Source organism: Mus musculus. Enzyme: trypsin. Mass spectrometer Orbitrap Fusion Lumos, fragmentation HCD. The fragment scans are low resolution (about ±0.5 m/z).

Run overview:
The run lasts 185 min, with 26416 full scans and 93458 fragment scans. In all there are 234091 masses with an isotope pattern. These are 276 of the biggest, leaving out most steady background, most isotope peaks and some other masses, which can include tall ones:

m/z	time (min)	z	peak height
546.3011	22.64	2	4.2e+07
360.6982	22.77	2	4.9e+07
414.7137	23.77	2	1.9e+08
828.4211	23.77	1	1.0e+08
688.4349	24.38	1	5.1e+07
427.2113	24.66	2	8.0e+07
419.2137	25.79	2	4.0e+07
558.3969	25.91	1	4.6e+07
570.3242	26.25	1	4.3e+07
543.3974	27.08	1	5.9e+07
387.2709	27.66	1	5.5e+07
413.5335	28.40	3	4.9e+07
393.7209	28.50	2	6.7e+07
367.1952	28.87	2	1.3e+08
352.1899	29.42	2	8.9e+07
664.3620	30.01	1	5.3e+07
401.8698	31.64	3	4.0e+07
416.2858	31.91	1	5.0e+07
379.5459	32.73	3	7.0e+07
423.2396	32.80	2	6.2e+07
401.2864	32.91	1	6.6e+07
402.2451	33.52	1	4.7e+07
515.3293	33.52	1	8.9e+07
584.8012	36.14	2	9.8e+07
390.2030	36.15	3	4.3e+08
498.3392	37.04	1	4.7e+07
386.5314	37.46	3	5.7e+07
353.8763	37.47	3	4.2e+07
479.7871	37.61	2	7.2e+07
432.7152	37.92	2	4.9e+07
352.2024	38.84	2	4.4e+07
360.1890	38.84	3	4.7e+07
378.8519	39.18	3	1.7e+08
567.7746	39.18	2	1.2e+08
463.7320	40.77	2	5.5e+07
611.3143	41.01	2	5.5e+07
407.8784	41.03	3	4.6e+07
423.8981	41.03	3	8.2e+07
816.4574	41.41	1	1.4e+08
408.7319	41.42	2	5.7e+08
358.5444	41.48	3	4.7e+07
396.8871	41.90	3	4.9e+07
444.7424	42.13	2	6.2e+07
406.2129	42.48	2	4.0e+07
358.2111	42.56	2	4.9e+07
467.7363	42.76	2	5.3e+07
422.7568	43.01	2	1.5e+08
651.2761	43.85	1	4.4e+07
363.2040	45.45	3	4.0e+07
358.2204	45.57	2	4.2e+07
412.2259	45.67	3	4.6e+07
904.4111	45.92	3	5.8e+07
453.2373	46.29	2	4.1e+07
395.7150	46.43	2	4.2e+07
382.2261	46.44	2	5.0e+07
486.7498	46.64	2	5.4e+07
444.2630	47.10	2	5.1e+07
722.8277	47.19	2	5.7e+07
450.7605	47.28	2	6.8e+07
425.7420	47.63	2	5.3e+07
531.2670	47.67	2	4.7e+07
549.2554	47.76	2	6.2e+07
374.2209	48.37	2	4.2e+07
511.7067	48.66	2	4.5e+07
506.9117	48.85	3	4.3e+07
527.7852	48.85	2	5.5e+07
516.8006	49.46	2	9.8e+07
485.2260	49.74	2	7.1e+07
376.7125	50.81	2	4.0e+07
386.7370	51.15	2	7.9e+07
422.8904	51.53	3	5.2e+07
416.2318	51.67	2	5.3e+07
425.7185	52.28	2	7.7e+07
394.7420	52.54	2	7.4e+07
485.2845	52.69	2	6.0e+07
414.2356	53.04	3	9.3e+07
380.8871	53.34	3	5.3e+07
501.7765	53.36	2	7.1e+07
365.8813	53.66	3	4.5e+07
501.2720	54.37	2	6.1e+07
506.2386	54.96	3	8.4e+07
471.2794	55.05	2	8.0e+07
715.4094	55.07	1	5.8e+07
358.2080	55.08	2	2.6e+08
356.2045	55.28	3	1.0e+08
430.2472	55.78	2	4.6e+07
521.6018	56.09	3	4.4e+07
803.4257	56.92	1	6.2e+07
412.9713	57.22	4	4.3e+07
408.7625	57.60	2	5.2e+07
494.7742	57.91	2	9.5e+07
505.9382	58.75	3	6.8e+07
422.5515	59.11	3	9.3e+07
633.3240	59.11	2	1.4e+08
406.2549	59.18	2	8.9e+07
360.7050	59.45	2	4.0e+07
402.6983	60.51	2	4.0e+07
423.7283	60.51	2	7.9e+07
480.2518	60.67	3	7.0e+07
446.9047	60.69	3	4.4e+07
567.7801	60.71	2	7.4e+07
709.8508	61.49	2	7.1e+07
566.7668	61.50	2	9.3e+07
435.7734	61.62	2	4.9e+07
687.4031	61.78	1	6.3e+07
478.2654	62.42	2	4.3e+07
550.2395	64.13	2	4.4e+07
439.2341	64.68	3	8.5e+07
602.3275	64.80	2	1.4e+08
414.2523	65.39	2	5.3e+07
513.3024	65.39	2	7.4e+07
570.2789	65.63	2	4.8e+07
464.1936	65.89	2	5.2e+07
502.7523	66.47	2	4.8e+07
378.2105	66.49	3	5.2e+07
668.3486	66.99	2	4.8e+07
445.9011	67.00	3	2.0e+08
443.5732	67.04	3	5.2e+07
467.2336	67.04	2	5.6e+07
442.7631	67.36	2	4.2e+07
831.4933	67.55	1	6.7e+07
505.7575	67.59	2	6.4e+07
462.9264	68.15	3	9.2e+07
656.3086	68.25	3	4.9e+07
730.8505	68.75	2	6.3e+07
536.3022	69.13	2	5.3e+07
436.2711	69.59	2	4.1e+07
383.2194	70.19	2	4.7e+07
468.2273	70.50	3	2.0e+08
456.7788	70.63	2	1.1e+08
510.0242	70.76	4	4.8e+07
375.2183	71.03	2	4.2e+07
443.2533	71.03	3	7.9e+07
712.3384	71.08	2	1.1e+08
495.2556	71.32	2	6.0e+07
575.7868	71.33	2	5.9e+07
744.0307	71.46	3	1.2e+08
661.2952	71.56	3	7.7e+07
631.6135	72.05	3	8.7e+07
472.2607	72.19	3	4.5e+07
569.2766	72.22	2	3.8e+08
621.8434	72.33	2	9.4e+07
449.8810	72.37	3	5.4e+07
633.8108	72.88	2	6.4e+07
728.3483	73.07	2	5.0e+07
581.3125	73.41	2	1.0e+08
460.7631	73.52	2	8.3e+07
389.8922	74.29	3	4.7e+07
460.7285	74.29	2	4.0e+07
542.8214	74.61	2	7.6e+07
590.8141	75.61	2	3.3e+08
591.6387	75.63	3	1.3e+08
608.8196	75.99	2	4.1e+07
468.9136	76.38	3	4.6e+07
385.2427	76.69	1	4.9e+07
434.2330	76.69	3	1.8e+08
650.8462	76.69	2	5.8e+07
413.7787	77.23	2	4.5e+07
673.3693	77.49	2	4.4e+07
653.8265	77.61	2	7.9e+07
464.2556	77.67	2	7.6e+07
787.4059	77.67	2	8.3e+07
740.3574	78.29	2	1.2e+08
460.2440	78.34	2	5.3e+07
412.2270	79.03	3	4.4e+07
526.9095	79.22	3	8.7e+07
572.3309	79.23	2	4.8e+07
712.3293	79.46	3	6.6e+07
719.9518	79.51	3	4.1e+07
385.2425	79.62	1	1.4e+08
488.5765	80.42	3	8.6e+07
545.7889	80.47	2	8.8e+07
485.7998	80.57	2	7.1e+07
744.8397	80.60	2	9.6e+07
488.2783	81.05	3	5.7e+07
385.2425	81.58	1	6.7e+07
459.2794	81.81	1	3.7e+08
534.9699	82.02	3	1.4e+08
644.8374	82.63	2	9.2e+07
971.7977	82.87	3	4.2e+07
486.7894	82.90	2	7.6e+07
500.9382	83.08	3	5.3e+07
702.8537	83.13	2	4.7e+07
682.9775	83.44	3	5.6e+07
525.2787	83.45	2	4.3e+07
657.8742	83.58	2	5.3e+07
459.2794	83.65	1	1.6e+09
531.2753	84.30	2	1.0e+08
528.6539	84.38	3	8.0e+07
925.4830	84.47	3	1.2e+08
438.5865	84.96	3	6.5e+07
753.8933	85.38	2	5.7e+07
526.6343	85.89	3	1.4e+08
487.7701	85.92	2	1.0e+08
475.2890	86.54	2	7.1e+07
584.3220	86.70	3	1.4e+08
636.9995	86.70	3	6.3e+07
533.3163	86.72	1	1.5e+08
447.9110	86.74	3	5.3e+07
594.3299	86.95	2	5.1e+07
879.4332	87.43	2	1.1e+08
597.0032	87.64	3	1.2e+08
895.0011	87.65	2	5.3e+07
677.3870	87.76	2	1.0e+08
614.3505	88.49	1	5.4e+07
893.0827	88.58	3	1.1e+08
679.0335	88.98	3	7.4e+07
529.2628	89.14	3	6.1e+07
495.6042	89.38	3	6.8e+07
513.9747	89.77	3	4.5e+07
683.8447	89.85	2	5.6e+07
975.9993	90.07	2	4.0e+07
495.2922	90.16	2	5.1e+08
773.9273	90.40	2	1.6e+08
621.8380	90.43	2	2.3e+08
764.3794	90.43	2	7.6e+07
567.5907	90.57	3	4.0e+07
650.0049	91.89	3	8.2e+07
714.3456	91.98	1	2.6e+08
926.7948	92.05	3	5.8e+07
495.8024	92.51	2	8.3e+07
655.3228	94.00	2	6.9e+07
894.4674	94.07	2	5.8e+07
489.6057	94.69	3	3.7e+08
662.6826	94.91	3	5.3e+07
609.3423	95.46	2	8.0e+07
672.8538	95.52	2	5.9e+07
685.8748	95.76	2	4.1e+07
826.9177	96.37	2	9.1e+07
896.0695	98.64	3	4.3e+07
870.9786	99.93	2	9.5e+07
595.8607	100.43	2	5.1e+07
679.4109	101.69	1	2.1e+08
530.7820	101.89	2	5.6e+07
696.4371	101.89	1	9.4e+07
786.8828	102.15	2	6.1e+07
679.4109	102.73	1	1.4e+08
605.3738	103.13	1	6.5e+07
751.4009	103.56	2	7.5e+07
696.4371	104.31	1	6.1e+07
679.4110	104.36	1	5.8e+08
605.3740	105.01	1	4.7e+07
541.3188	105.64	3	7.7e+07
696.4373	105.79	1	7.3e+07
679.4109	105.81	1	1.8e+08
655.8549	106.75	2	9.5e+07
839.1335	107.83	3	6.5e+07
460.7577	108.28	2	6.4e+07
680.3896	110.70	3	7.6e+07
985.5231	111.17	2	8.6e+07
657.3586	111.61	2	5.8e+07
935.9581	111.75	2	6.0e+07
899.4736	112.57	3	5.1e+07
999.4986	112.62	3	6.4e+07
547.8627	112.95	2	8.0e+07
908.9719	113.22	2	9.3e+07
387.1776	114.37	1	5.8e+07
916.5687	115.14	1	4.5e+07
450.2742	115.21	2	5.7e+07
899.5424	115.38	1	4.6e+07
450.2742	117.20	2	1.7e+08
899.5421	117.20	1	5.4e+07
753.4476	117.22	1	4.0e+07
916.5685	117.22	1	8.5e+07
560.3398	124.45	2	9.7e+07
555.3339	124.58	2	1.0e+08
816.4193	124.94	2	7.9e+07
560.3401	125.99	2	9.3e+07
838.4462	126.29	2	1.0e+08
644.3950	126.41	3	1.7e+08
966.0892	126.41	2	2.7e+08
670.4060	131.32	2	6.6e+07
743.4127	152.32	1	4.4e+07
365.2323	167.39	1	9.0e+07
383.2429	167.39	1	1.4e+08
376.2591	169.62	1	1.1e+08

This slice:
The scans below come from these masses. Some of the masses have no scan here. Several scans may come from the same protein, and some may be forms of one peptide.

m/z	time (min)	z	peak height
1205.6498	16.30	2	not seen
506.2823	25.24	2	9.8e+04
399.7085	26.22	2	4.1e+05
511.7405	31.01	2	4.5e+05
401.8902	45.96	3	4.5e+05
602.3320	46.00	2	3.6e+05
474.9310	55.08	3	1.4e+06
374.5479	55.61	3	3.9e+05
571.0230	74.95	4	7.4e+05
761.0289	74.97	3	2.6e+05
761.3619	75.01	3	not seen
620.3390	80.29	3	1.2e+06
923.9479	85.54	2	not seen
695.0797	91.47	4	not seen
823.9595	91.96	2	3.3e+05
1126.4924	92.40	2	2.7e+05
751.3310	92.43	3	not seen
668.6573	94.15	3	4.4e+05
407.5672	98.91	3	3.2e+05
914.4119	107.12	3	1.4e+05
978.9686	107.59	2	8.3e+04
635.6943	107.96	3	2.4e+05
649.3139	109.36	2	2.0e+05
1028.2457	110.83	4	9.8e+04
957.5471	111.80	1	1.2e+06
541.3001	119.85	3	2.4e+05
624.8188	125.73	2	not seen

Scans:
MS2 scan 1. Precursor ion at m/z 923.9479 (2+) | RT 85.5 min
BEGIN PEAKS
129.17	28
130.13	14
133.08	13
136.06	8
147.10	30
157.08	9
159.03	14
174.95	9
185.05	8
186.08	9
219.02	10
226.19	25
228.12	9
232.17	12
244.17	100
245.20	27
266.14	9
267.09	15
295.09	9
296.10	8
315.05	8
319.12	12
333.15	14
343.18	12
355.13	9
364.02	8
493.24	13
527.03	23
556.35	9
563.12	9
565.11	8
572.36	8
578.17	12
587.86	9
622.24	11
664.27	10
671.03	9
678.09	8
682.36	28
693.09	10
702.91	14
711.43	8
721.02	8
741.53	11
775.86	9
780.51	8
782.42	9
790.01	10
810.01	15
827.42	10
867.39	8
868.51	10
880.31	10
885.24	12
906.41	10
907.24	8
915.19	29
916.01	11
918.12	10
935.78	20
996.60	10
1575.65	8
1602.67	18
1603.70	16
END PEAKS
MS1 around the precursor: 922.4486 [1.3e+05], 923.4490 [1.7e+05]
Proposed peptide: RPTVLDWQQTEC[+57.0215]WK
P(correct): 0.99
Ions assigned: 147.10 y(1) | 915.19 precursor-H2O^2 | 682.36 b(6) | 129.17 a(1) or y(1)-H2O | 226.19 a(2) | 333.15 y(2) | 159.03 imm(W) | 493.24 y(3) | 622.24 y(4) | 996.60 b(8) | 868.51 b(7) | 664.27 b(6)-H2O | 355.13 b(3) | 315.05 y(2)-H2O | 1575.65 y(12)-H2O

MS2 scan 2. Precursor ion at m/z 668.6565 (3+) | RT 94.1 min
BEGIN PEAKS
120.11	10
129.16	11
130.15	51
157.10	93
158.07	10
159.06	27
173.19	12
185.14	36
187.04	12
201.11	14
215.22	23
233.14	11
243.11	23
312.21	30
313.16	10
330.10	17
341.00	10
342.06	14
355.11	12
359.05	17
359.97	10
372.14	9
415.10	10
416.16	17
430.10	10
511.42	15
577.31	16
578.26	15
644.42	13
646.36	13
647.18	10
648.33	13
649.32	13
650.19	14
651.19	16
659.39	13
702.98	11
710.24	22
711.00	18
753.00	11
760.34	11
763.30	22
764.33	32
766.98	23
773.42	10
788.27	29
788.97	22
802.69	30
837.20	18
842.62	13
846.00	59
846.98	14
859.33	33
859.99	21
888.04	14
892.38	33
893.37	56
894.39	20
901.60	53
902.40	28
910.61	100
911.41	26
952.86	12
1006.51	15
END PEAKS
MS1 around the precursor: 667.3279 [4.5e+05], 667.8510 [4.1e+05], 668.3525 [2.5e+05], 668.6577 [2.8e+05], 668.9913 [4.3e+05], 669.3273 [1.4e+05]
Proposed peptide: AIEDGNLEEMEEEVRLK
P(correct): 0.99
Ions assigned: 910.61 y(15)^2 | 157.10 a(2) | 846.00 y(14)^2 | 901.60 y(15)-H2O^2 | 185.14 b(2) | 788.27 y(13)^2 | 416.16 y(3) | 646.36 y(10)^2 | 644.42 y(5) | 129.16 y(1)-H2O | 702.98 y(11)^2 | 760.34 y(12)^2 | 773.42 y(6)

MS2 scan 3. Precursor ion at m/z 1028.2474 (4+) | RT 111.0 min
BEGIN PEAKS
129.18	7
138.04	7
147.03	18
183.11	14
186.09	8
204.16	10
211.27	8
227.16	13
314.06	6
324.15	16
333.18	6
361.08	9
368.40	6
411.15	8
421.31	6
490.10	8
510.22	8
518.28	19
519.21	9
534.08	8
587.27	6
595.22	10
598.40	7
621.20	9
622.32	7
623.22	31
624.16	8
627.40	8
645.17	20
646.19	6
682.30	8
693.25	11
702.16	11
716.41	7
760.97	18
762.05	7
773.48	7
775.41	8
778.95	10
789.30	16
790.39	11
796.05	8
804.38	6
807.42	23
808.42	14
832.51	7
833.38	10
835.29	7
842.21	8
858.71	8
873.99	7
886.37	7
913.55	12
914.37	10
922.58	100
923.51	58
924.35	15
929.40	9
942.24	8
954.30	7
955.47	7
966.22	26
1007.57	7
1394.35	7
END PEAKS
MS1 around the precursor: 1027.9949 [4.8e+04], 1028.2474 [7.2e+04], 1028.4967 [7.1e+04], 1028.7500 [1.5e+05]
Proposed peptide: APMPLLPSPPPPEPESSEDPISPPEPQDLSSSIC[+57.0215]KEEK as its M+1 isotope
P(correct): 0.90
Ions assigned: 922.58 y(16)^2 | 623.22 b(6) | 966.22 y(17)^2 or y(26)-H2O^3 | 807.42 b(8) | 760.97 y(13)^2 | 147.03 y(1) | 789.30 y(6)-NH3 or b(8)-H2O | 808.42 b(8) iso1 | 693.25 y(5) | 595.22 a(6) | 929.40 y(25)^3 | 796.05 y(21)^3 | 624.16 b(6) iso1 | 510.22 b(5) | 873.99 y(15)^2 | 886.37 b(9)-H2O | 129.18 y(1)-H2O

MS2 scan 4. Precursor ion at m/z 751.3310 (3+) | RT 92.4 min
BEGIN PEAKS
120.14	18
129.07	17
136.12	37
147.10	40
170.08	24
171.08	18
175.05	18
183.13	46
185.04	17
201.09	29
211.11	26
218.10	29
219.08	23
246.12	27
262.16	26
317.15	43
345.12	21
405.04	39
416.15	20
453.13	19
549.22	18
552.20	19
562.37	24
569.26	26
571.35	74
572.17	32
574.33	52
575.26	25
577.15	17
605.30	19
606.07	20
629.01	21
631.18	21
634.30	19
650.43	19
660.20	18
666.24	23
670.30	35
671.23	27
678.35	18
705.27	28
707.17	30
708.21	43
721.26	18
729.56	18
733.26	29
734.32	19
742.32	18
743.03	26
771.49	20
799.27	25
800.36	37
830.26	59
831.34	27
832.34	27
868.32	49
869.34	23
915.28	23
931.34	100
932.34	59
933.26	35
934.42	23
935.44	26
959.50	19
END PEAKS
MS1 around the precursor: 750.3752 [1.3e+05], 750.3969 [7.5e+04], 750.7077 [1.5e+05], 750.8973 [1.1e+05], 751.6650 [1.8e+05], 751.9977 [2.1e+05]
Proposed peptide: MGQVSSDYVGSPITC[+57.0215]TC[+57.0215]FSR
P(correct): 0.99
Ions assigned: 931.34 y(7) | 571.35 y(9)^2 | 830.26 y(6) | 932.34 y(7) iso1 | 868.32 b(8) | 317.15 b(3) | 136.12 imm(Y) | 670.30 y(5) | 705.27 b(7) | 831.34 y(6) iso1 | 569.26 y(4) | 262.16 y(2) | 869.34 b(8) iso1 | 416.15 b(4) | 552.20 y(4)-NH3 | 120.14 imm(F) | 175.05 y(1)

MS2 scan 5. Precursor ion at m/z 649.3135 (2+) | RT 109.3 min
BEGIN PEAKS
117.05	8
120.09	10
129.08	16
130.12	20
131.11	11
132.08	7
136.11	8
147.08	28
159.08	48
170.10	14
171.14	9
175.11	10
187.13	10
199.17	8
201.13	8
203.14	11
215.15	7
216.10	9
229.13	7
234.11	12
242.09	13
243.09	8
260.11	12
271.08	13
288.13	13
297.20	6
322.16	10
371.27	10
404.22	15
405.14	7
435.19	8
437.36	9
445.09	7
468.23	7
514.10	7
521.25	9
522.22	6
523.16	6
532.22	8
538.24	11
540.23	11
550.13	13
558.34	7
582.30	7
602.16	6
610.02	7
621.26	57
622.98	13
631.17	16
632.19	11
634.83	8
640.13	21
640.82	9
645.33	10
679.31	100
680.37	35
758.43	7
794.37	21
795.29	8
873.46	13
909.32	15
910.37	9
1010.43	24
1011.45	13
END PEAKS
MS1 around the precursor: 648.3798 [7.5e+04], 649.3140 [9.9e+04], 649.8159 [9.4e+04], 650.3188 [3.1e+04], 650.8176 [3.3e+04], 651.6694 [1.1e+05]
Proposed peptide: WTTDDPFLFR
P(correct): 0.99
Ions assigned: 679.31 y(5) | 680.37 y(5) iso1 | 1010.43 y(8) | 794.37 y(6) | 640.13 precursor-H2O^2 | 909.32 y(7) | 1011.45 y(8) iso1 | 288.13 b(2) | 260.11 a(2) | 322.16 y(2) | 120.09 imm(F) | 175.11 y(1) | 910.37 y(7) iso1 | 435.19 y(3) | 795.29 y(6) iso1 | 582.30 y(4) | 602.16 b(5)-NH3

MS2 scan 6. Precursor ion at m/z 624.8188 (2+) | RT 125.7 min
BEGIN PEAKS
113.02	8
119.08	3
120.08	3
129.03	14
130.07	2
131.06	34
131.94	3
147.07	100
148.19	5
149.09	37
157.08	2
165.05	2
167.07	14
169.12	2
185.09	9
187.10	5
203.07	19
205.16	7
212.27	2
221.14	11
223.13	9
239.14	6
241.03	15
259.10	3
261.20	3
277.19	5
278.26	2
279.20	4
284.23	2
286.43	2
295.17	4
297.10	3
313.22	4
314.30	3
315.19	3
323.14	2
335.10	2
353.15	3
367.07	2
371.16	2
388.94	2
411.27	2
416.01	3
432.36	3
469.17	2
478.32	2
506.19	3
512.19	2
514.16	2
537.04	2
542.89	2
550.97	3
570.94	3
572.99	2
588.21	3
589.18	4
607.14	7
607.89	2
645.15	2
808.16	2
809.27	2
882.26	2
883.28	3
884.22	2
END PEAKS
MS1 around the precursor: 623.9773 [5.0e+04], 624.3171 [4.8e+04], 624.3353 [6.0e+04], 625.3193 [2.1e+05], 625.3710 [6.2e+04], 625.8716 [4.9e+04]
Proposed peptide: WKAQSTSAQNK
P(correct): 0.65
Ions assigned: 147.07 y(1) | 129.03 y(1)-H2O | 297.10 b(2)-H2O | 315.19 b(2) | 261.20 y(2) | 371.16 y(3)-H2O

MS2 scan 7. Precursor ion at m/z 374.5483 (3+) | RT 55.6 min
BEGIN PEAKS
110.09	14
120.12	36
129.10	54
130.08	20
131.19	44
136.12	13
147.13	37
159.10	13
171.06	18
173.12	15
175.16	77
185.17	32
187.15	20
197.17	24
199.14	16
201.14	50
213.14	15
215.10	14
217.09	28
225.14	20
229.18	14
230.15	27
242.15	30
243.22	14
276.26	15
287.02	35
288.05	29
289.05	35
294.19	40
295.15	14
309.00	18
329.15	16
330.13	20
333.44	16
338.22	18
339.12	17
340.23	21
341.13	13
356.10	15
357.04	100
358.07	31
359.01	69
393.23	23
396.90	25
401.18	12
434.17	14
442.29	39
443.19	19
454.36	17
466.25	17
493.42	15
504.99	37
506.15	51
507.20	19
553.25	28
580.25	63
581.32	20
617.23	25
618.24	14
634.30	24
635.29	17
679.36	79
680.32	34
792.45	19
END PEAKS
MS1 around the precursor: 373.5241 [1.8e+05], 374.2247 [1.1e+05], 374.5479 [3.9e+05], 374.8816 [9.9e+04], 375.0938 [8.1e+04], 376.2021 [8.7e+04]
Proposed peptide: ITDIVNKYR
P(correct): 0.99
Ions assigned: 679.36 y(5) | 175.16 y(1) | 580.25 y(4) | 504.99 y(8)^2 | 680.32 y(5) iso1 | 396.90 y(6)^2 | 197.17 b(2)-H2O | 340.23 y(5)^2 | 581.32 y(4) iso1 | 187.15 a(2) | 330.13 b(3) | 792.45 y(6) | 338.22 y(2) | 454.36 y(7)^2 | 466.25 y(3) | 215.10 b(2) | 136.12 imm(Y)

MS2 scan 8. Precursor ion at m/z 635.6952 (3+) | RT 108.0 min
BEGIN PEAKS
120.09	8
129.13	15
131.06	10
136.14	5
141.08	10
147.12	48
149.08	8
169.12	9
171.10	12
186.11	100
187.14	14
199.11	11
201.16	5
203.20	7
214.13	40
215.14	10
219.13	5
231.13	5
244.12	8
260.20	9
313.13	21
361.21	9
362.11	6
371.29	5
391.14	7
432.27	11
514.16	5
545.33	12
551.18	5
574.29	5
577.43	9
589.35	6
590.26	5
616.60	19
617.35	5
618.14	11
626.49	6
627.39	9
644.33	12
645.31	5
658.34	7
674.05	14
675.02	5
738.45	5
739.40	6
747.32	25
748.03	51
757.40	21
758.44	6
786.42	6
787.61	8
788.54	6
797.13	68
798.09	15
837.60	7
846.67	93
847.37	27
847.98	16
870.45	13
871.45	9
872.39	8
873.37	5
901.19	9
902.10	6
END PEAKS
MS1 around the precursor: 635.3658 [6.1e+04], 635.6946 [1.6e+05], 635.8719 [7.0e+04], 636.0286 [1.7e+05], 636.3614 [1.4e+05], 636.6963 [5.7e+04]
Proposed peptide: NVVVFDKSTEQILATLK
P(correct): 0.99
Ions assigned: 186.11 a(2) | 846.67 y(15)^2 | 797.13 y(14)^2 | 147.12 y(1) | 214.13 b(2) | 747.32 y(13)^2 | 313.13 b(3) | 616.60 y(11)^2 | 129.13 y(1)-H2O | 674.05 y(12)^2 | 545.33 y(5) | 432.27 y(4) | 260.20 y(2) | 361.21 y(3) | 120.09 imm(F) | 658.34 y(6) | 786.42 y(7) | 738.45 y(13)-H2O^2

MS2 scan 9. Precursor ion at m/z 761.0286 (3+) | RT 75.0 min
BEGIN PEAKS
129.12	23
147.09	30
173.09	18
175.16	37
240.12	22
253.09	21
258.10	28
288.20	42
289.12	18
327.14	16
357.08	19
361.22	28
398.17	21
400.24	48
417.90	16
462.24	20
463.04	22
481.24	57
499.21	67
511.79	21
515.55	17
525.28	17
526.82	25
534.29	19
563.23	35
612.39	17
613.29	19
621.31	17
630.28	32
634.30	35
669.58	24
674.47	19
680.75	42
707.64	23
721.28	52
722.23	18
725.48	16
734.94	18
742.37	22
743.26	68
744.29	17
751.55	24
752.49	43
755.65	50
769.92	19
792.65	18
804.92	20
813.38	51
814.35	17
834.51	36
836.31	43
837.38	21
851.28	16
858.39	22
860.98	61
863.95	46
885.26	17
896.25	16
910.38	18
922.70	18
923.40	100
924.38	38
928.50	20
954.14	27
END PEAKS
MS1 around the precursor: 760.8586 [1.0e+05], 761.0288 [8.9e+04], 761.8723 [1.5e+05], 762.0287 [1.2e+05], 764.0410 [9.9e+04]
Proposed peptide: SSTVSVHDPFSDVSDSAYPKR
P(correct): 0.99
Ions assigned: 923.40 y(8) | 860.98 y(15)^2 | 721.28 y(6) | 813.38 b(8) | 400.24 y(3) | 836.31 y(7) | 924.38 y(8) iso1 | 175.16 y(1) | 563.23 y(4) | 634.30 y(5) | 630.28 b(12)^2 | 147.09 a(2) | 361.22 y(6)^2 | 258.10 b(3)-H2O | 954.14 y(17)^2 | 669.58 y(18)^3 | 511.79 y(9)^2 | 837.38 y(7) iso1 | 462.24 b(5) | 613.29 y(11)^2 | 357.08 b(4)-H2O | 792.65 y(14)^2 | 722.23 y(6) iso1 | 910.38 b(9) or y(16)^2 | 734.94 y(13)^2 | 621.31 b(12)-H2O^2 | 814.35 b(8) iso1

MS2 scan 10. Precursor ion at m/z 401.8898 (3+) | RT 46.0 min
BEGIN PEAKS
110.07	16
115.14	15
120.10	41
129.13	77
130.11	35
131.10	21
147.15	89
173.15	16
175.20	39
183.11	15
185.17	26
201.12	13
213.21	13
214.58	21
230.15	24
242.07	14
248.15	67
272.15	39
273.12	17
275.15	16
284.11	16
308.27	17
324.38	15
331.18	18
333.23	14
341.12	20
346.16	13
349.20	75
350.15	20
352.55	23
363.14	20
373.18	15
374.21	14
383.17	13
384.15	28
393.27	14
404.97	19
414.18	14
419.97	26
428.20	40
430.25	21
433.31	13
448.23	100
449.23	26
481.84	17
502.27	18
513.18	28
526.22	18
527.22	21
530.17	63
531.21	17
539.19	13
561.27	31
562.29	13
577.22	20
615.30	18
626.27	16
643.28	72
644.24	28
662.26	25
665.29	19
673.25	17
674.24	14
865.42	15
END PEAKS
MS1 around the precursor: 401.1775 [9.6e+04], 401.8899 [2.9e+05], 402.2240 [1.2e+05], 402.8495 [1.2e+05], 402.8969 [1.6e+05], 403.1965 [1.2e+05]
Proposed peptide: NDKGDIIVTTK
P(correct): 0.99
Ions assigned: 448.23 y(4) | 147.15 y(1) | 129.13 y(1)-H2O | 349.20 y(3) | 643.28 b(6) | 248.15 y(2) | 530.17 b(5) | 428.20 b(8)^2 | 175.20 y(3)^2 | 561.27 y(5) | 644.24 b(6) iso1 | 449.23 y(4) iso1 | 230.15 b(2) or y(2)-H2O | 430.25 y(4)-H2O | 350.15 y(3) iso1 | 341.12 b(3)-NH3 | 331.18 y(3)-H2O | 531.21 b(5) iso1 | 562.29 y(5) iso1

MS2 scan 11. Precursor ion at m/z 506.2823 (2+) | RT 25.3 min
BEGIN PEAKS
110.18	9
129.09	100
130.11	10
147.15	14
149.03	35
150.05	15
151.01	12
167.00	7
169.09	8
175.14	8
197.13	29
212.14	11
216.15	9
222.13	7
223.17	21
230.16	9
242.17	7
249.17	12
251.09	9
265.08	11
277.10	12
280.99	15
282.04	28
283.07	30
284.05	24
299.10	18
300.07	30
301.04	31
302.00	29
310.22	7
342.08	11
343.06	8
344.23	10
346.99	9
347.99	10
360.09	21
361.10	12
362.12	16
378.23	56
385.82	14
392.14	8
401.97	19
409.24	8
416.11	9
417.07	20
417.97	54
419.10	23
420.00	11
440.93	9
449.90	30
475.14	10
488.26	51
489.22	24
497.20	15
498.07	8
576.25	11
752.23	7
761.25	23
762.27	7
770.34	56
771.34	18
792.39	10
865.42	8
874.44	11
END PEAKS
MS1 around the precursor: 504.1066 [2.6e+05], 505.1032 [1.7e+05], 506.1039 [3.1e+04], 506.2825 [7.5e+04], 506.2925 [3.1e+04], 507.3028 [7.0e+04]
Proposed peptide: LKGHTDNVK
P(correct): 0.99
Ions assigned: 129.09 y(1)-H2O | 770.34 y(7) | 449.90 y(8)^2 | 282.04 b(3)-NH3 | 360.09 y(3) | 299.10 b(3) | 771.34 y(7) iso1 | 497.20 precursor-H2O^2 | 280.99 b(3)-H2O | 385.82 y(7)^2 | 147.15 y(1) | 342.08 y(3)-H2O | 576.25 y(5) | 475.14 y(4) | 110.18 imm(H) | 865.42 b(8) | 752.23 y(7)-H2O | 242.17 b(2)

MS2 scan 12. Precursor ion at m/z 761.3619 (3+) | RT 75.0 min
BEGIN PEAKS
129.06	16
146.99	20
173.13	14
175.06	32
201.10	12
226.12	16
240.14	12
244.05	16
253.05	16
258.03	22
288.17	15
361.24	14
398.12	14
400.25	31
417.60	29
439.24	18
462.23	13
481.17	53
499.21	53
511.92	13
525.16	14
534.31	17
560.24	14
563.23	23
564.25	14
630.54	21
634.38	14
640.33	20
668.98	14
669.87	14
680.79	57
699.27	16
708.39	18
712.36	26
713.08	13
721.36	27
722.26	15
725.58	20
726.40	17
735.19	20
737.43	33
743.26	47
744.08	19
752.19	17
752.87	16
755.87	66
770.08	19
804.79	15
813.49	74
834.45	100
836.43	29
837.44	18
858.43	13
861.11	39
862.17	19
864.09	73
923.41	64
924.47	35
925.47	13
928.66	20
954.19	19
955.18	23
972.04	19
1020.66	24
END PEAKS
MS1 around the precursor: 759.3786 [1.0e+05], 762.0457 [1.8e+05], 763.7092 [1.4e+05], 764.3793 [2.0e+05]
Proposed peptide: SSTVSVHDPFSDVSDSAYPKR as its M+1 isotope
P(correct): 0.99
Ions assigned: 813.49 b(8) | 923.41 y(8) | 861.11 y(15)^2 | 924.47 y(8) iso1 | 175.06 y(1) or b(2) | 400.25 y(3) | 836.43 y(7) | 721.36 y(6) | 563.23 y(4) | 146.99 a(2) | 954.19 y(17)^2 | 837.44 y(7) iso1 | 722.26 y(6) iso1 | 634.38 y(5) | 361.24 y(6)^2 | 511.92 y(9)^2 | 462.23 b(5)

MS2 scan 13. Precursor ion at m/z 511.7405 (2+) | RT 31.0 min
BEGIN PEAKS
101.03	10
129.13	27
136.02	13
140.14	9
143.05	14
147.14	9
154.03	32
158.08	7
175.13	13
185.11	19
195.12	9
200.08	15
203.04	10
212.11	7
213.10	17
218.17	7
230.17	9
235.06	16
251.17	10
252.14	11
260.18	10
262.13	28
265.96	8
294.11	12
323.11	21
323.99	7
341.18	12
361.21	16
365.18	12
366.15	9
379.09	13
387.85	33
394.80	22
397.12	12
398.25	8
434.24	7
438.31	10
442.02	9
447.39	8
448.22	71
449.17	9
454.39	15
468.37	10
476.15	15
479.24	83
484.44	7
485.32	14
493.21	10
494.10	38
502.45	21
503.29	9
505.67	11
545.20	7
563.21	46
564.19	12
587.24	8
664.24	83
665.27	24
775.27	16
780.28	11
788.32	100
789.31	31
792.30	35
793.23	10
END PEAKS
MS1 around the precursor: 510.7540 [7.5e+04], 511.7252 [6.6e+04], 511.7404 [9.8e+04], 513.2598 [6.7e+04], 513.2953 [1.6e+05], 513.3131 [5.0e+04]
Proposed peptide: ETQTDSVSR
P(correct): 0.99
Ions assigned: 664.24 y(6) | 448.22 y(4) | 563.21 y(5) | 792.30 y(7) | 262.13 y(2) | 665.27 y(6) iso1 | 213.10 b(2)-H2O | 361.21 y(3) | 775.27 y(7)-NH3 | 175.13 y(1) | 341.18 b(3)-H2O | 564.19 y(5) iso1 | 203.04 a(2) | 793.23 y(7) iso1 | 449.17 y(4) iso1 | 447.39 y(8)^2 | 158.08 y(1)-NH3 | 545.20 y(5)-H2O

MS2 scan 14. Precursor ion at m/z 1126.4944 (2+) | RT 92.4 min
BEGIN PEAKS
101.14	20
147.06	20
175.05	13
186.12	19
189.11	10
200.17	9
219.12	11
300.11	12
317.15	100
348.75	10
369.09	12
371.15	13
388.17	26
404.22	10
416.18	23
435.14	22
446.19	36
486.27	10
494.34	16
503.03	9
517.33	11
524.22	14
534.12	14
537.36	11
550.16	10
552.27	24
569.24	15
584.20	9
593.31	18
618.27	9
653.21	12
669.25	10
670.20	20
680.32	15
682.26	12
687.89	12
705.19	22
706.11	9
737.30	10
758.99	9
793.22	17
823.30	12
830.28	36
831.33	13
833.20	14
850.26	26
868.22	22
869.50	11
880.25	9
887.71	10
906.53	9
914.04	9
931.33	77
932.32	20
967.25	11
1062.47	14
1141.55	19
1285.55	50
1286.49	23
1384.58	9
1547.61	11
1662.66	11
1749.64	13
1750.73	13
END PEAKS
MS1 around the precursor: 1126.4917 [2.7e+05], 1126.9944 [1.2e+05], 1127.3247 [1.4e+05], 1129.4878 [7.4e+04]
The same neutral mass as scan 4, in a different charge state and at about the same time. The peaks in common include that scan's b(4), b(7), b(8), y(1), y(4), y(5), y(6) and y(7).
Proposed peptide: MGQVSSDYVGSPITC[+57.0215]TC[+57.0215]FSR
P(correct): 0.99
Ions assigned: 317.15 b(3) | 931.33 y(7) | 1285.55 y(11) | 830.28 y(6) | 388.17 a(4) | 850.26 b(8)-H2O | 552.27 y(4)-NH3 | 416.18 b(4) | 1286.49 y(11) iso1 | 705.19 b(7) | 868.22 b(8) | 670.20 y(5) | 932.32 y(7) iso1 | 1141.55 y(9) | 569.24 y(4) | 1749.64 y(15) | 175.05 y(1) | 1750.73 y(15) iso1 | 831.33 y(6) iso1 | 300.11 b(3)-NH3 | 653.21 y(5)-NH3 | 1662.66 y(14) | 1547.61 y(13) | 967.25 b(9) | 486.27 b(5)-NH3 | 189.11 b(2) | 1384.58 y(12) | 706.11 b(7) iso1

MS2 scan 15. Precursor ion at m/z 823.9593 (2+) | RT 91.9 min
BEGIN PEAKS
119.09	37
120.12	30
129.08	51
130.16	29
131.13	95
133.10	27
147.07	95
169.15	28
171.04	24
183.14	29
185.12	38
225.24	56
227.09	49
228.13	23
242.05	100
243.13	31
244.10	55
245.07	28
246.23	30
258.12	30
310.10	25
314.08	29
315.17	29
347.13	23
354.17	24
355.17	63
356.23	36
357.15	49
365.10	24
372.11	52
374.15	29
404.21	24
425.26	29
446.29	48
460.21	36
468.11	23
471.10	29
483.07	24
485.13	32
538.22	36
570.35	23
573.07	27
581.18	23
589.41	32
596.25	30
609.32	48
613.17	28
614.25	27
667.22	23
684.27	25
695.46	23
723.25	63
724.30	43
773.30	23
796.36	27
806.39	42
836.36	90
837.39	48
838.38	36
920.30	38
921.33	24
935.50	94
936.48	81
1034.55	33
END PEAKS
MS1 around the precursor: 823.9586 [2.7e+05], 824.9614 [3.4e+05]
Proposed peptide: LQDQQVVINYSIVK
P(correct): 0.99
Ions assigned: 242.05 b(2) | 147.07 y(1) | 935.50 y(8) | 836.36 y(7) | 723.25 y(6) | 129.08 y(1)-H2O | 357.15 b(3) | 837.39 y(7) iso1 | 609.32 y(5) | 446.29 y(4) | 1034.55 y(9) | 485.13 b(4) | 246.23 y(2) | 596.25 b(5)-NH3 | 613.17 b(5) | 684.27 a(6) | 468.11 b(4)-NH3 or y(8)^2

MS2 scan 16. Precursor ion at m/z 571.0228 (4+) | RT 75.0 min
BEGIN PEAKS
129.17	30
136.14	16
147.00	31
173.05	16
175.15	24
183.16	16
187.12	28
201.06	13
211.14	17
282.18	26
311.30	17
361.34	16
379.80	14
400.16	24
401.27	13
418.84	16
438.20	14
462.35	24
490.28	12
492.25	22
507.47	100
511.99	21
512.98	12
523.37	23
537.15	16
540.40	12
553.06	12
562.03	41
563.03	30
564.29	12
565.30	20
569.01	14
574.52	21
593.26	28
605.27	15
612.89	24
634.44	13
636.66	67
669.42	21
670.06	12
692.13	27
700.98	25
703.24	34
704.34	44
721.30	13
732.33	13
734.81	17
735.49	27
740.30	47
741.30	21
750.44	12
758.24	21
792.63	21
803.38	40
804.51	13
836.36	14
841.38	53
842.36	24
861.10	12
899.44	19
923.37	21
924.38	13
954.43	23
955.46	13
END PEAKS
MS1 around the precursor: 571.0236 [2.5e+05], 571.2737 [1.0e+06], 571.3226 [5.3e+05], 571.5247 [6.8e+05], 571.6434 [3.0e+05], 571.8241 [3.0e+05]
The same neutral mass as scan 9, at another charge and at about the same time. Recurring here: scan 9's y(6)^2, y(7), y(8), y(9)^2, y(11)^2, y(13)^2, y(14)^2 and y(15)^2.
Proposed peptide: SSTVSVHDPFSDVSDSAYPKR
P(correct): 0.99
Ions assigned: 636.66 y(17)^3 | 703.24 y(19)^3 or b(20)^3 | 147.00 a(2) | 175.15 y(1) or b(2) | 612.89 y(11)^2 | 462.35 b(5) or y(8)^2 | 400.16 y(3) | 792.63 y(14)^2 | 511.99 y(9)^2 | 923.37 y(8) | 734.81 y(13)^2 | 136.14 imm(Y) | 361.34 y(6)^2 | 836.36 y(7) | 721.30 y(6) | 634.44 y(5) | 924.38 y(8) iso1 | 861.10 y(15)^2

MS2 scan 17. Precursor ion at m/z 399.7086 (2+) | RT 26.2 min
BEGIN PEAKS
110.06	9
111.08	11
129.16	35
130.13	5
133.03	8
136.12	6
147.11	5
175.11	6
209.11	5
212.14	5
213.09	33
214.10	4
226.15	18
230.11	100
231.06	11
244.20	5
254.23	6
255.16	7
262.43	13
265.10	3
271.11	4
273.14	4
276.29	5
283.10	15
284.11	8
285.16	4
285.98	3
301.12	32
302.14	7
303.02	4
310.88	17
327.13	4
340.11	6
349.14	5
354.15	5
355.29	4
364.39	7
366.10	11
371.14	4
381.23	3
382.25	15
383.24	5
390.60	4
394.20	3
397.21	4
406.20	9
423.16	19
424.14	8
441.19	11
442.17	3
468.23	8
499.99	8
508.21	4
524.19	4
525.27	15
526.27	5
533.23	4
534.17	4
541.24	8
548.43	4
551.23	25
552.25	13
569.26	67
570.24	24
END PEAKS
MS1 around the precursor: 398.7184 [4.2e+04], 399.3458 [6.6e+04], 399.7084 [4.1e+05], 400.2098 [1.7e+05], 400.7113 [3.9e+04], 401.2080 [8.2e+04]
Proposed peptide: none found

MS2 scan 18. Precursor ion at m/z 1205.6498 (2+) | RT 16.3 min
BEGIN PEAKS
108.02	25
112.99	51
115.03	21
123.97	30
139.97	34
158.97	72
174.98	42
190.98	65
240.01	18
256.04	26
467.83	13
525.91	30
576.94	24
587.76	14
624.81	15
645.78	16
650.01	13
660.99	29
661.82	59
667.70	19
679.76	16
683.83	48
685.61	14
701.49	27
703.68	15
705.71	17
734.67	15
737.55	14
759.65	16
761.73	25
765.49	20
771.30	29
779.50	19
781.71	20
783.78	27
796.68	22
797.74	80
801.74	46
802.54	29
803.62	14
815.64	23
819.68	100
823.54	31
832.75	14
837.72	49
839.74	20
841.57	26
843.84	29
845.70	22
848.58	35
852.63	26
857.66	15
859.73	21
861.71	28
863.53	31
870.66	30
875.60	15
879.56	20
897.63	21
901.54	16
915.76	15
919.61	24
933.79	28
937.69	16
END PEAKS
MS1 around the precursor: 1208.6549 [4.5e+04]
Proposed peptide: no confident match

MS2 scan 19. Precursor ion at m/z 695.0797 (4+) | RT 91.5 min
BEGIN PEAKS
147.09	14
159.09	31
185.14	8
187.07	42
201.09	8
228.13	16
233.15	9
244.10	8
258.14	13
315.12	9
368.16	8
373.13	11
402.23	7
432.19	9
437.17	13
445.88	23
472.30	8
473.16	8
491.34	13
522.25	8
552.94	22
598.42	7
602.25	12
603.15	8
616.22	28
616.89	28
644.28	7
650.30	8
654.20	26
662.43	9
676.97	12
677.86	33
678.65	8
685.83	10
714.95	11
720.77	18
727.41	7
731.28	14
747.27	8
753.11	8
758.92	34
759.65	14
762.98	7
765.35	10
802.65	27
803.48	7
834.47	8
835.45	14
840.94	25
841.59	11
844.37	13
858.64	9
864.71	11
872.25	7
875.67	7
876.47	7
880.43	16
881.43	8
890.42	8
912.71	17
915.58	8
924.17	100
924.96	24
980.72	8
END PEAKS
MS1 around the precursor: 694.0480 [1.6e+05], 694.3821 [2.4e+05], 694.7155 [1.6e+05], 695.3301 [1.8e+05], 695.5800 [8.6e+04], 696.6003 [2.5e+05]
Proposed peptide: DAADMNEALPGERPDTIHLEGLPC[+57.0215]R
P(correct): 0.99
Ions assigned: 924.17 y(16)^2 | 187.07 b(2) | 758.92 y(20)^3 | 677.86 y(18)^3 | 159.09 a(2) | 802.65 y(21)^3 | 654.20 y(17)^3 | 840.94 y(22)^3 | 731.28 y(6) | 258.14 b(3) | 491.34 y(8)^2 | 844.37 y(7) | 602.25 y(5) | 864.71 y(23)^3 | 373.13 b(4) | 685.83 b(13)^2 | 432.19 y(3) | 747.27 b(7) | 980.72 y(17)^2 | 522.25 y(13)^3 | 875.67 y(15)^2 | 598.42 y(10)^2

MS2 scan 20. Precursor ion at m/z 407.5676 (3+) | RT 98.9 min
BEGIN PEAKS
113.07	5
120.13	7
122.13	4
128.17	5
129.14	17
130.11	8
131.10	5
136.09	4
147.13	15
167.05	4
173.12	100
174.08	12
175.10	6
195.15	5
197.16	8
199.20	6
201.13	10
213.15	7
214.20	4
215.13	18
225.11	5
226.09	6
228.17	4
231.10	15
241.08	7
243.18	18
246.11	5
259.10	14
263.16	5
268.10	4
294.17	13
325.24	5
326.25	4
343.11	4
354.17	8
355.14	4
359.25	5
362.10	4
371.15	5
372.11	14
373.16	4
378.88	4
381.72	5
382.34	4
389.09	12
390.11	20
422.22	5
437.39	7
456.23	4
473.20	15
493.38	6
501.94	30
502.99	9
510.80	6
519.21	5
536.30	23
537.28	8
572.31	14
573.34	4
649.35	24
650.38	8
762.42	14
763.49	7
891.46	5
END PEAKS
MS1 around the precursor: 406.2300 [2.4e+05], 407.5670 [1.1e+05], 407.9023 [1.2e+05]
Proposed peptide: SLEELLNKFK
P(correct): 0.99
Ions assigned: 173.12 a(2) | 501.94 y(8)-H2O^2 | 649.35 y(5) | 536.30 y(4) | 129.14 y(1)-H2O | 147.13 y(1) | 572.31 b(5) | 762.42 y(6) | 294.17 y(2) | 201.13 b(2) | 650.38 y(5) iso1 | 537.28 y(4) iso1 | 763.49 y(6) iso1 | 120.13 imm(F) | 510.80 y(8)^2 | 325.24 y(5)^2 | 422.22 y(3) | 891.46 y(7) | 381.72 y(6)^2 | 573.34 b(5) iso1

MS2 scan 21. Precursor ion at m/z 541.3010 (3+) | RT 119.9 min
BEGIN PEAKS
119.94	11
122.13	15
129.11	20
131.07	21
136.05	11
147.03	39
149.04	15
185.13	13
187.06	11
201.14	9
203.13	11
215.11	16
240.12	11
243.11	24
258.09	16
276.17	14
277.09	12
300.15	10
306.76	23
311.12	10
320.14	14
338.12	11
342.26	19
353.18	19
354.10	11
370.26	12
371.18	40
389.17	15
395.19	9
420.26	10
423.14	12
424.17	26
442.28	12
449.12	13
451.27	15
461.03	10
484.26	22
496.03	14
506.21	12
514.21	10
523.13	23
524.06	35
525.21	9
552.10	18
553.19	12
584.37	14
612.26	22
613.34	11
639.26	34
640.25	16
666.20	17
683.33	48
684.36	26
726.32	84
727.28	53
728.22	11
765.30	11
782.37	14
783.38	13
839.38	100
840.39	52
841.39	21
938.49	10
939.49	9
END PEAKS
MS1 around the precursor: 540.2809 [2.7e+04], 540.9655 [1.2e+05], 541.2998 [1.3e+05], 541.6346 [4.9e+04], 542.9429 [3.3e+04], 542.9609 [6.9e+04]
Proposed peptide: LEQLQAVLSSYLEK as its M+1 isotope
P(correct): 0.90
Ions assigned: 839.38 y(7) | 726.32 y(6) | 840.39 y(7) iso1 | 683.33 b(6) | 371.18 b(3) | 147.03 y(1) | 639.26 y(5) | 684.36 b(6) iso1 | 243.11 b(2) | 484.26 b(4) | 612.26 b(5) | 353.18 b(3)-H2O | 552.10 y(4) | 258.09 y(2)-H2O | 640.25 y(5) iso1 | 215.11 a(2) | 389.17 y(3) | 782.37 b(7) | 276.17 y(2) | 320.14 y(5)^2 | 136.05 imm(Y) | 613.34 b(5) iso1 | 420.26 y(7)^2 | 938.49 y(8)

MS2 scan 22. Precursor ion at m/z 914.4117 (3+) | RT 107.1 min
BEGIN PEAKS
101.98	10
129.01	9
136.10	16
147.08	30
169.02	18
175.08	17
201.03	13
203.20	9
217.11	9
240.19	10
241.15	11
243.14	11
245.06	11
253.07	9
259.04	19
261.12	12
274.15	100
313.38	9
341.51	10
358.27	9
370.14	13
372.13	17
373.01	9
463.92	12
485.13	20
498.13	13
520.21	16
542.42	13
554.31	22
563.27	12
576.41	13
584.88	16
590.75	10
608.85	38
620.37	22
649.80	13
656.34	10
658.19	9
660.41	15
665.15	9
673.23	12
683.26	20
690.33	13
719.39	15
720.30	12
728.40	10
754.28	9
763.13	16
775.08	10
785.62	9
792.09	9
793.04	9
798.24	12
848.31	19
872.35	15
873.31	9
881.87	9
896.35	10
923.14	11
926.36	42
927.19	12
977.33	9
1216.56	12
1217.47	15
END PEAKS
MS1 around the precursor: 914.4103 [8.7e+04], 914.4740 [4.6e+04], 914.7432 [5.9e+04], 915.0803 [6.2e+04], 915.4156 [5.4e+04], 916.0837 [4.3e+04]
Proposed peptide: HDPGFEDQLEEEVPAAEEVGTWEK
P(correct): 0.99
Ions assigned: 926.36 b(8) | 608.85 y(11)^2 | 147.08 y(1) | 554.31 b(5) | 620.37 y(5) | 683.26 b(6) | 848.31 y(7) | 520.21 b(9)^2 | 584.88 b(10)^2 | 719.39 y(6) | 798.24 b(7) | 1216.56 y(11) | 927.19 b(8) iso1 | 563.27 y(4) | 463.92 b(8)^2 | 754.28 b(13)-H2O^2 | 253.07 b(2) | 977.33 y(8)

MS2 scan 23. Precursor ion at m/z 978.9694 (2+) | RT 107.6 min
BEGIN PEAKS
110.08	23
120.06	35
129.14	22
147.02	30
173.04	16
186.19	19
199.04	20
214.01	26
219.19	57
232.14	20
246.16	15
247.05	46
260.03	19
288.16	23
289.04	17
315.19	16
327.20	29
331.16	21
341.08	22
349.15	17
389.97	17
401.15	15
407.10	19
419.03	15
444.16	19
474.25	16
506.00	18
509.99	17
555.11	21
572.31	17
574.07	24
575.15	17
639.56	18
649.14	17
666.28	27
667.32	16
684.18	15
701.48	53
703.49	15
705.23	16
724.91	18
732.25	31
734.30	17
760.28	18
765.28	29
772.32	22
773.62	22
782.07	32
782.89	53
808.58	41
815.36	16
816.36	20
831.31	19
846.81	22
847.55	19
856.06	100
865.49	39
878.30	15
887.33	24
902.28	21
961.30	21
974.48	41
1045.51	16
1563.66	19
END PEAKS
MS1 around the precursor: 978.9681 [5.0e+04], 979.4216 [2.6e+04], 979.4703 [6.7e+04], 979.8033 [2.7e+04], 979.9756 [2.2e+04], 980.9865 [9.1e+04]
Proposed peptide: VFFPTC[+57.0215]C[+57.0215]ASADSGLLVGR
P(correct): 0.99
Ions assigned: 856.06 y(16)^2 | 219.19 a(2) | 701.48 y(7) | 247.05 b(2) | 974.48 y(10) | 120.06 imm(F) | 782.07 y(15)^2 | 214.01 y(2)-H2O | 574.07 b(5)-H2O | 887.33 y(9) | 331.16 y(3) | 232.14 y(2) | 816.36 y(8) | 1563.66 y(15) | 444.16 y(4) | 734.30 b(6)-H2O | 1045.51 y(11)

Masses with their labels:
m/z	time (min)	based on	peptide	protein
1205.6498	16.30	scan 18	unknown	-
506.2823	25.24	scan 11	LKGHTDNVK	Wdr48
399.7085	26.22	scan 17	unknown	-
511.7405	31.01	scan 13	ETQTDSVSR	Ppp1r12a
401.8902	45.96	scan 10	NDKGDIIVTTK	Exoc2
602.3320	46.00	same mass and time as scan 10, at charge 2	NDKGDIIVTTK	Exoc2
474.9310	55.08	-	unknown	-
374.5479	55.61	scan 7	ITDIVNKYR	Ralgapb
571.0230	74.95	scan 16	SSTVSVHDPFSDVSDSAYPKR	Arid1b
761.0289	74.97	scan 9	SSTVSVHDPFSDVSDSAYPKR	Arid1b
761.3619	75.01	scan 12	SSTVSVHDPFSDVSDSAYPKR as its M+1 isotope	Arid1b
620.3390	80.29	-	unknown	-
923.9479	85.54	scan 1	RPTVLDWQQTEC[+57.0215]WK	Tefm
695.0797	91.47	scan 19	DAADMNEALPGERPDTIHLEGLPC[+57.0215]R	Akap17a
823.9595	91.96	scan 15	LQDQQVVINYSIVK	Evl
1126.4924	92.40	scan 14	MGQVSSDYVGSPITC[+57.0215]TC[+57.0215]FSR	Wdr83
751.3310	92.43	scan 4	MGQVSSDYVGSPITC[+57.0215]TC[+57.0215]FSR	Wdr83
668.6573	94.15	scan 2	AIEDGNLEEMEEEVRLK	Smarca2
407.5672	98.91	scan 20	SLEELLNKFK	Exoc2
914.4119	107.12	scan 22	HDPGFEDQLEEEVPAAEEVGTWEK	Magea13
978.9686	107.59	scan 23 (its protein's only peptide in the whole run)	VFFPTC[+57.0215]C[+57.0215]ASADSGLLVGR	Pigq (rests on one peptide)
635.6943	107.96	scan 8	NVVVFDKSTEQILATLK	Prpf19
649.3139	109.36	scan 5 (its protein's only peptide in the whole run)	WTTDDPFLFR	Ctag2l1 (rests on one peptide)
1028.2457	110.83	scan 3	APMPLLPSPPPPEPESSEDPISPPEPQDLSSSIC[+57.0215]KEEK as its M+1 isotope	Mecp2
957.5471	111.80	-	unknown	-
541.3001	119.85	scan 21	LEQLQAVLSSYLEK as its M+1 isotope	Wdr18
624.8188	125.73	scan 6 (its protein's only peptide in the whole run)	WKAQSTSAQNK (uncertain)	H2-Eb1 (or a close relative), if the peptide is right (rests on one peptide)

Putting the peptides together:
- Scans 10 and 20: 2 peptides of Exocyst complex component 2 (Exoc2, Q9D4H1). These scans cover residues 69-79 and 895-904 of its 924 residues.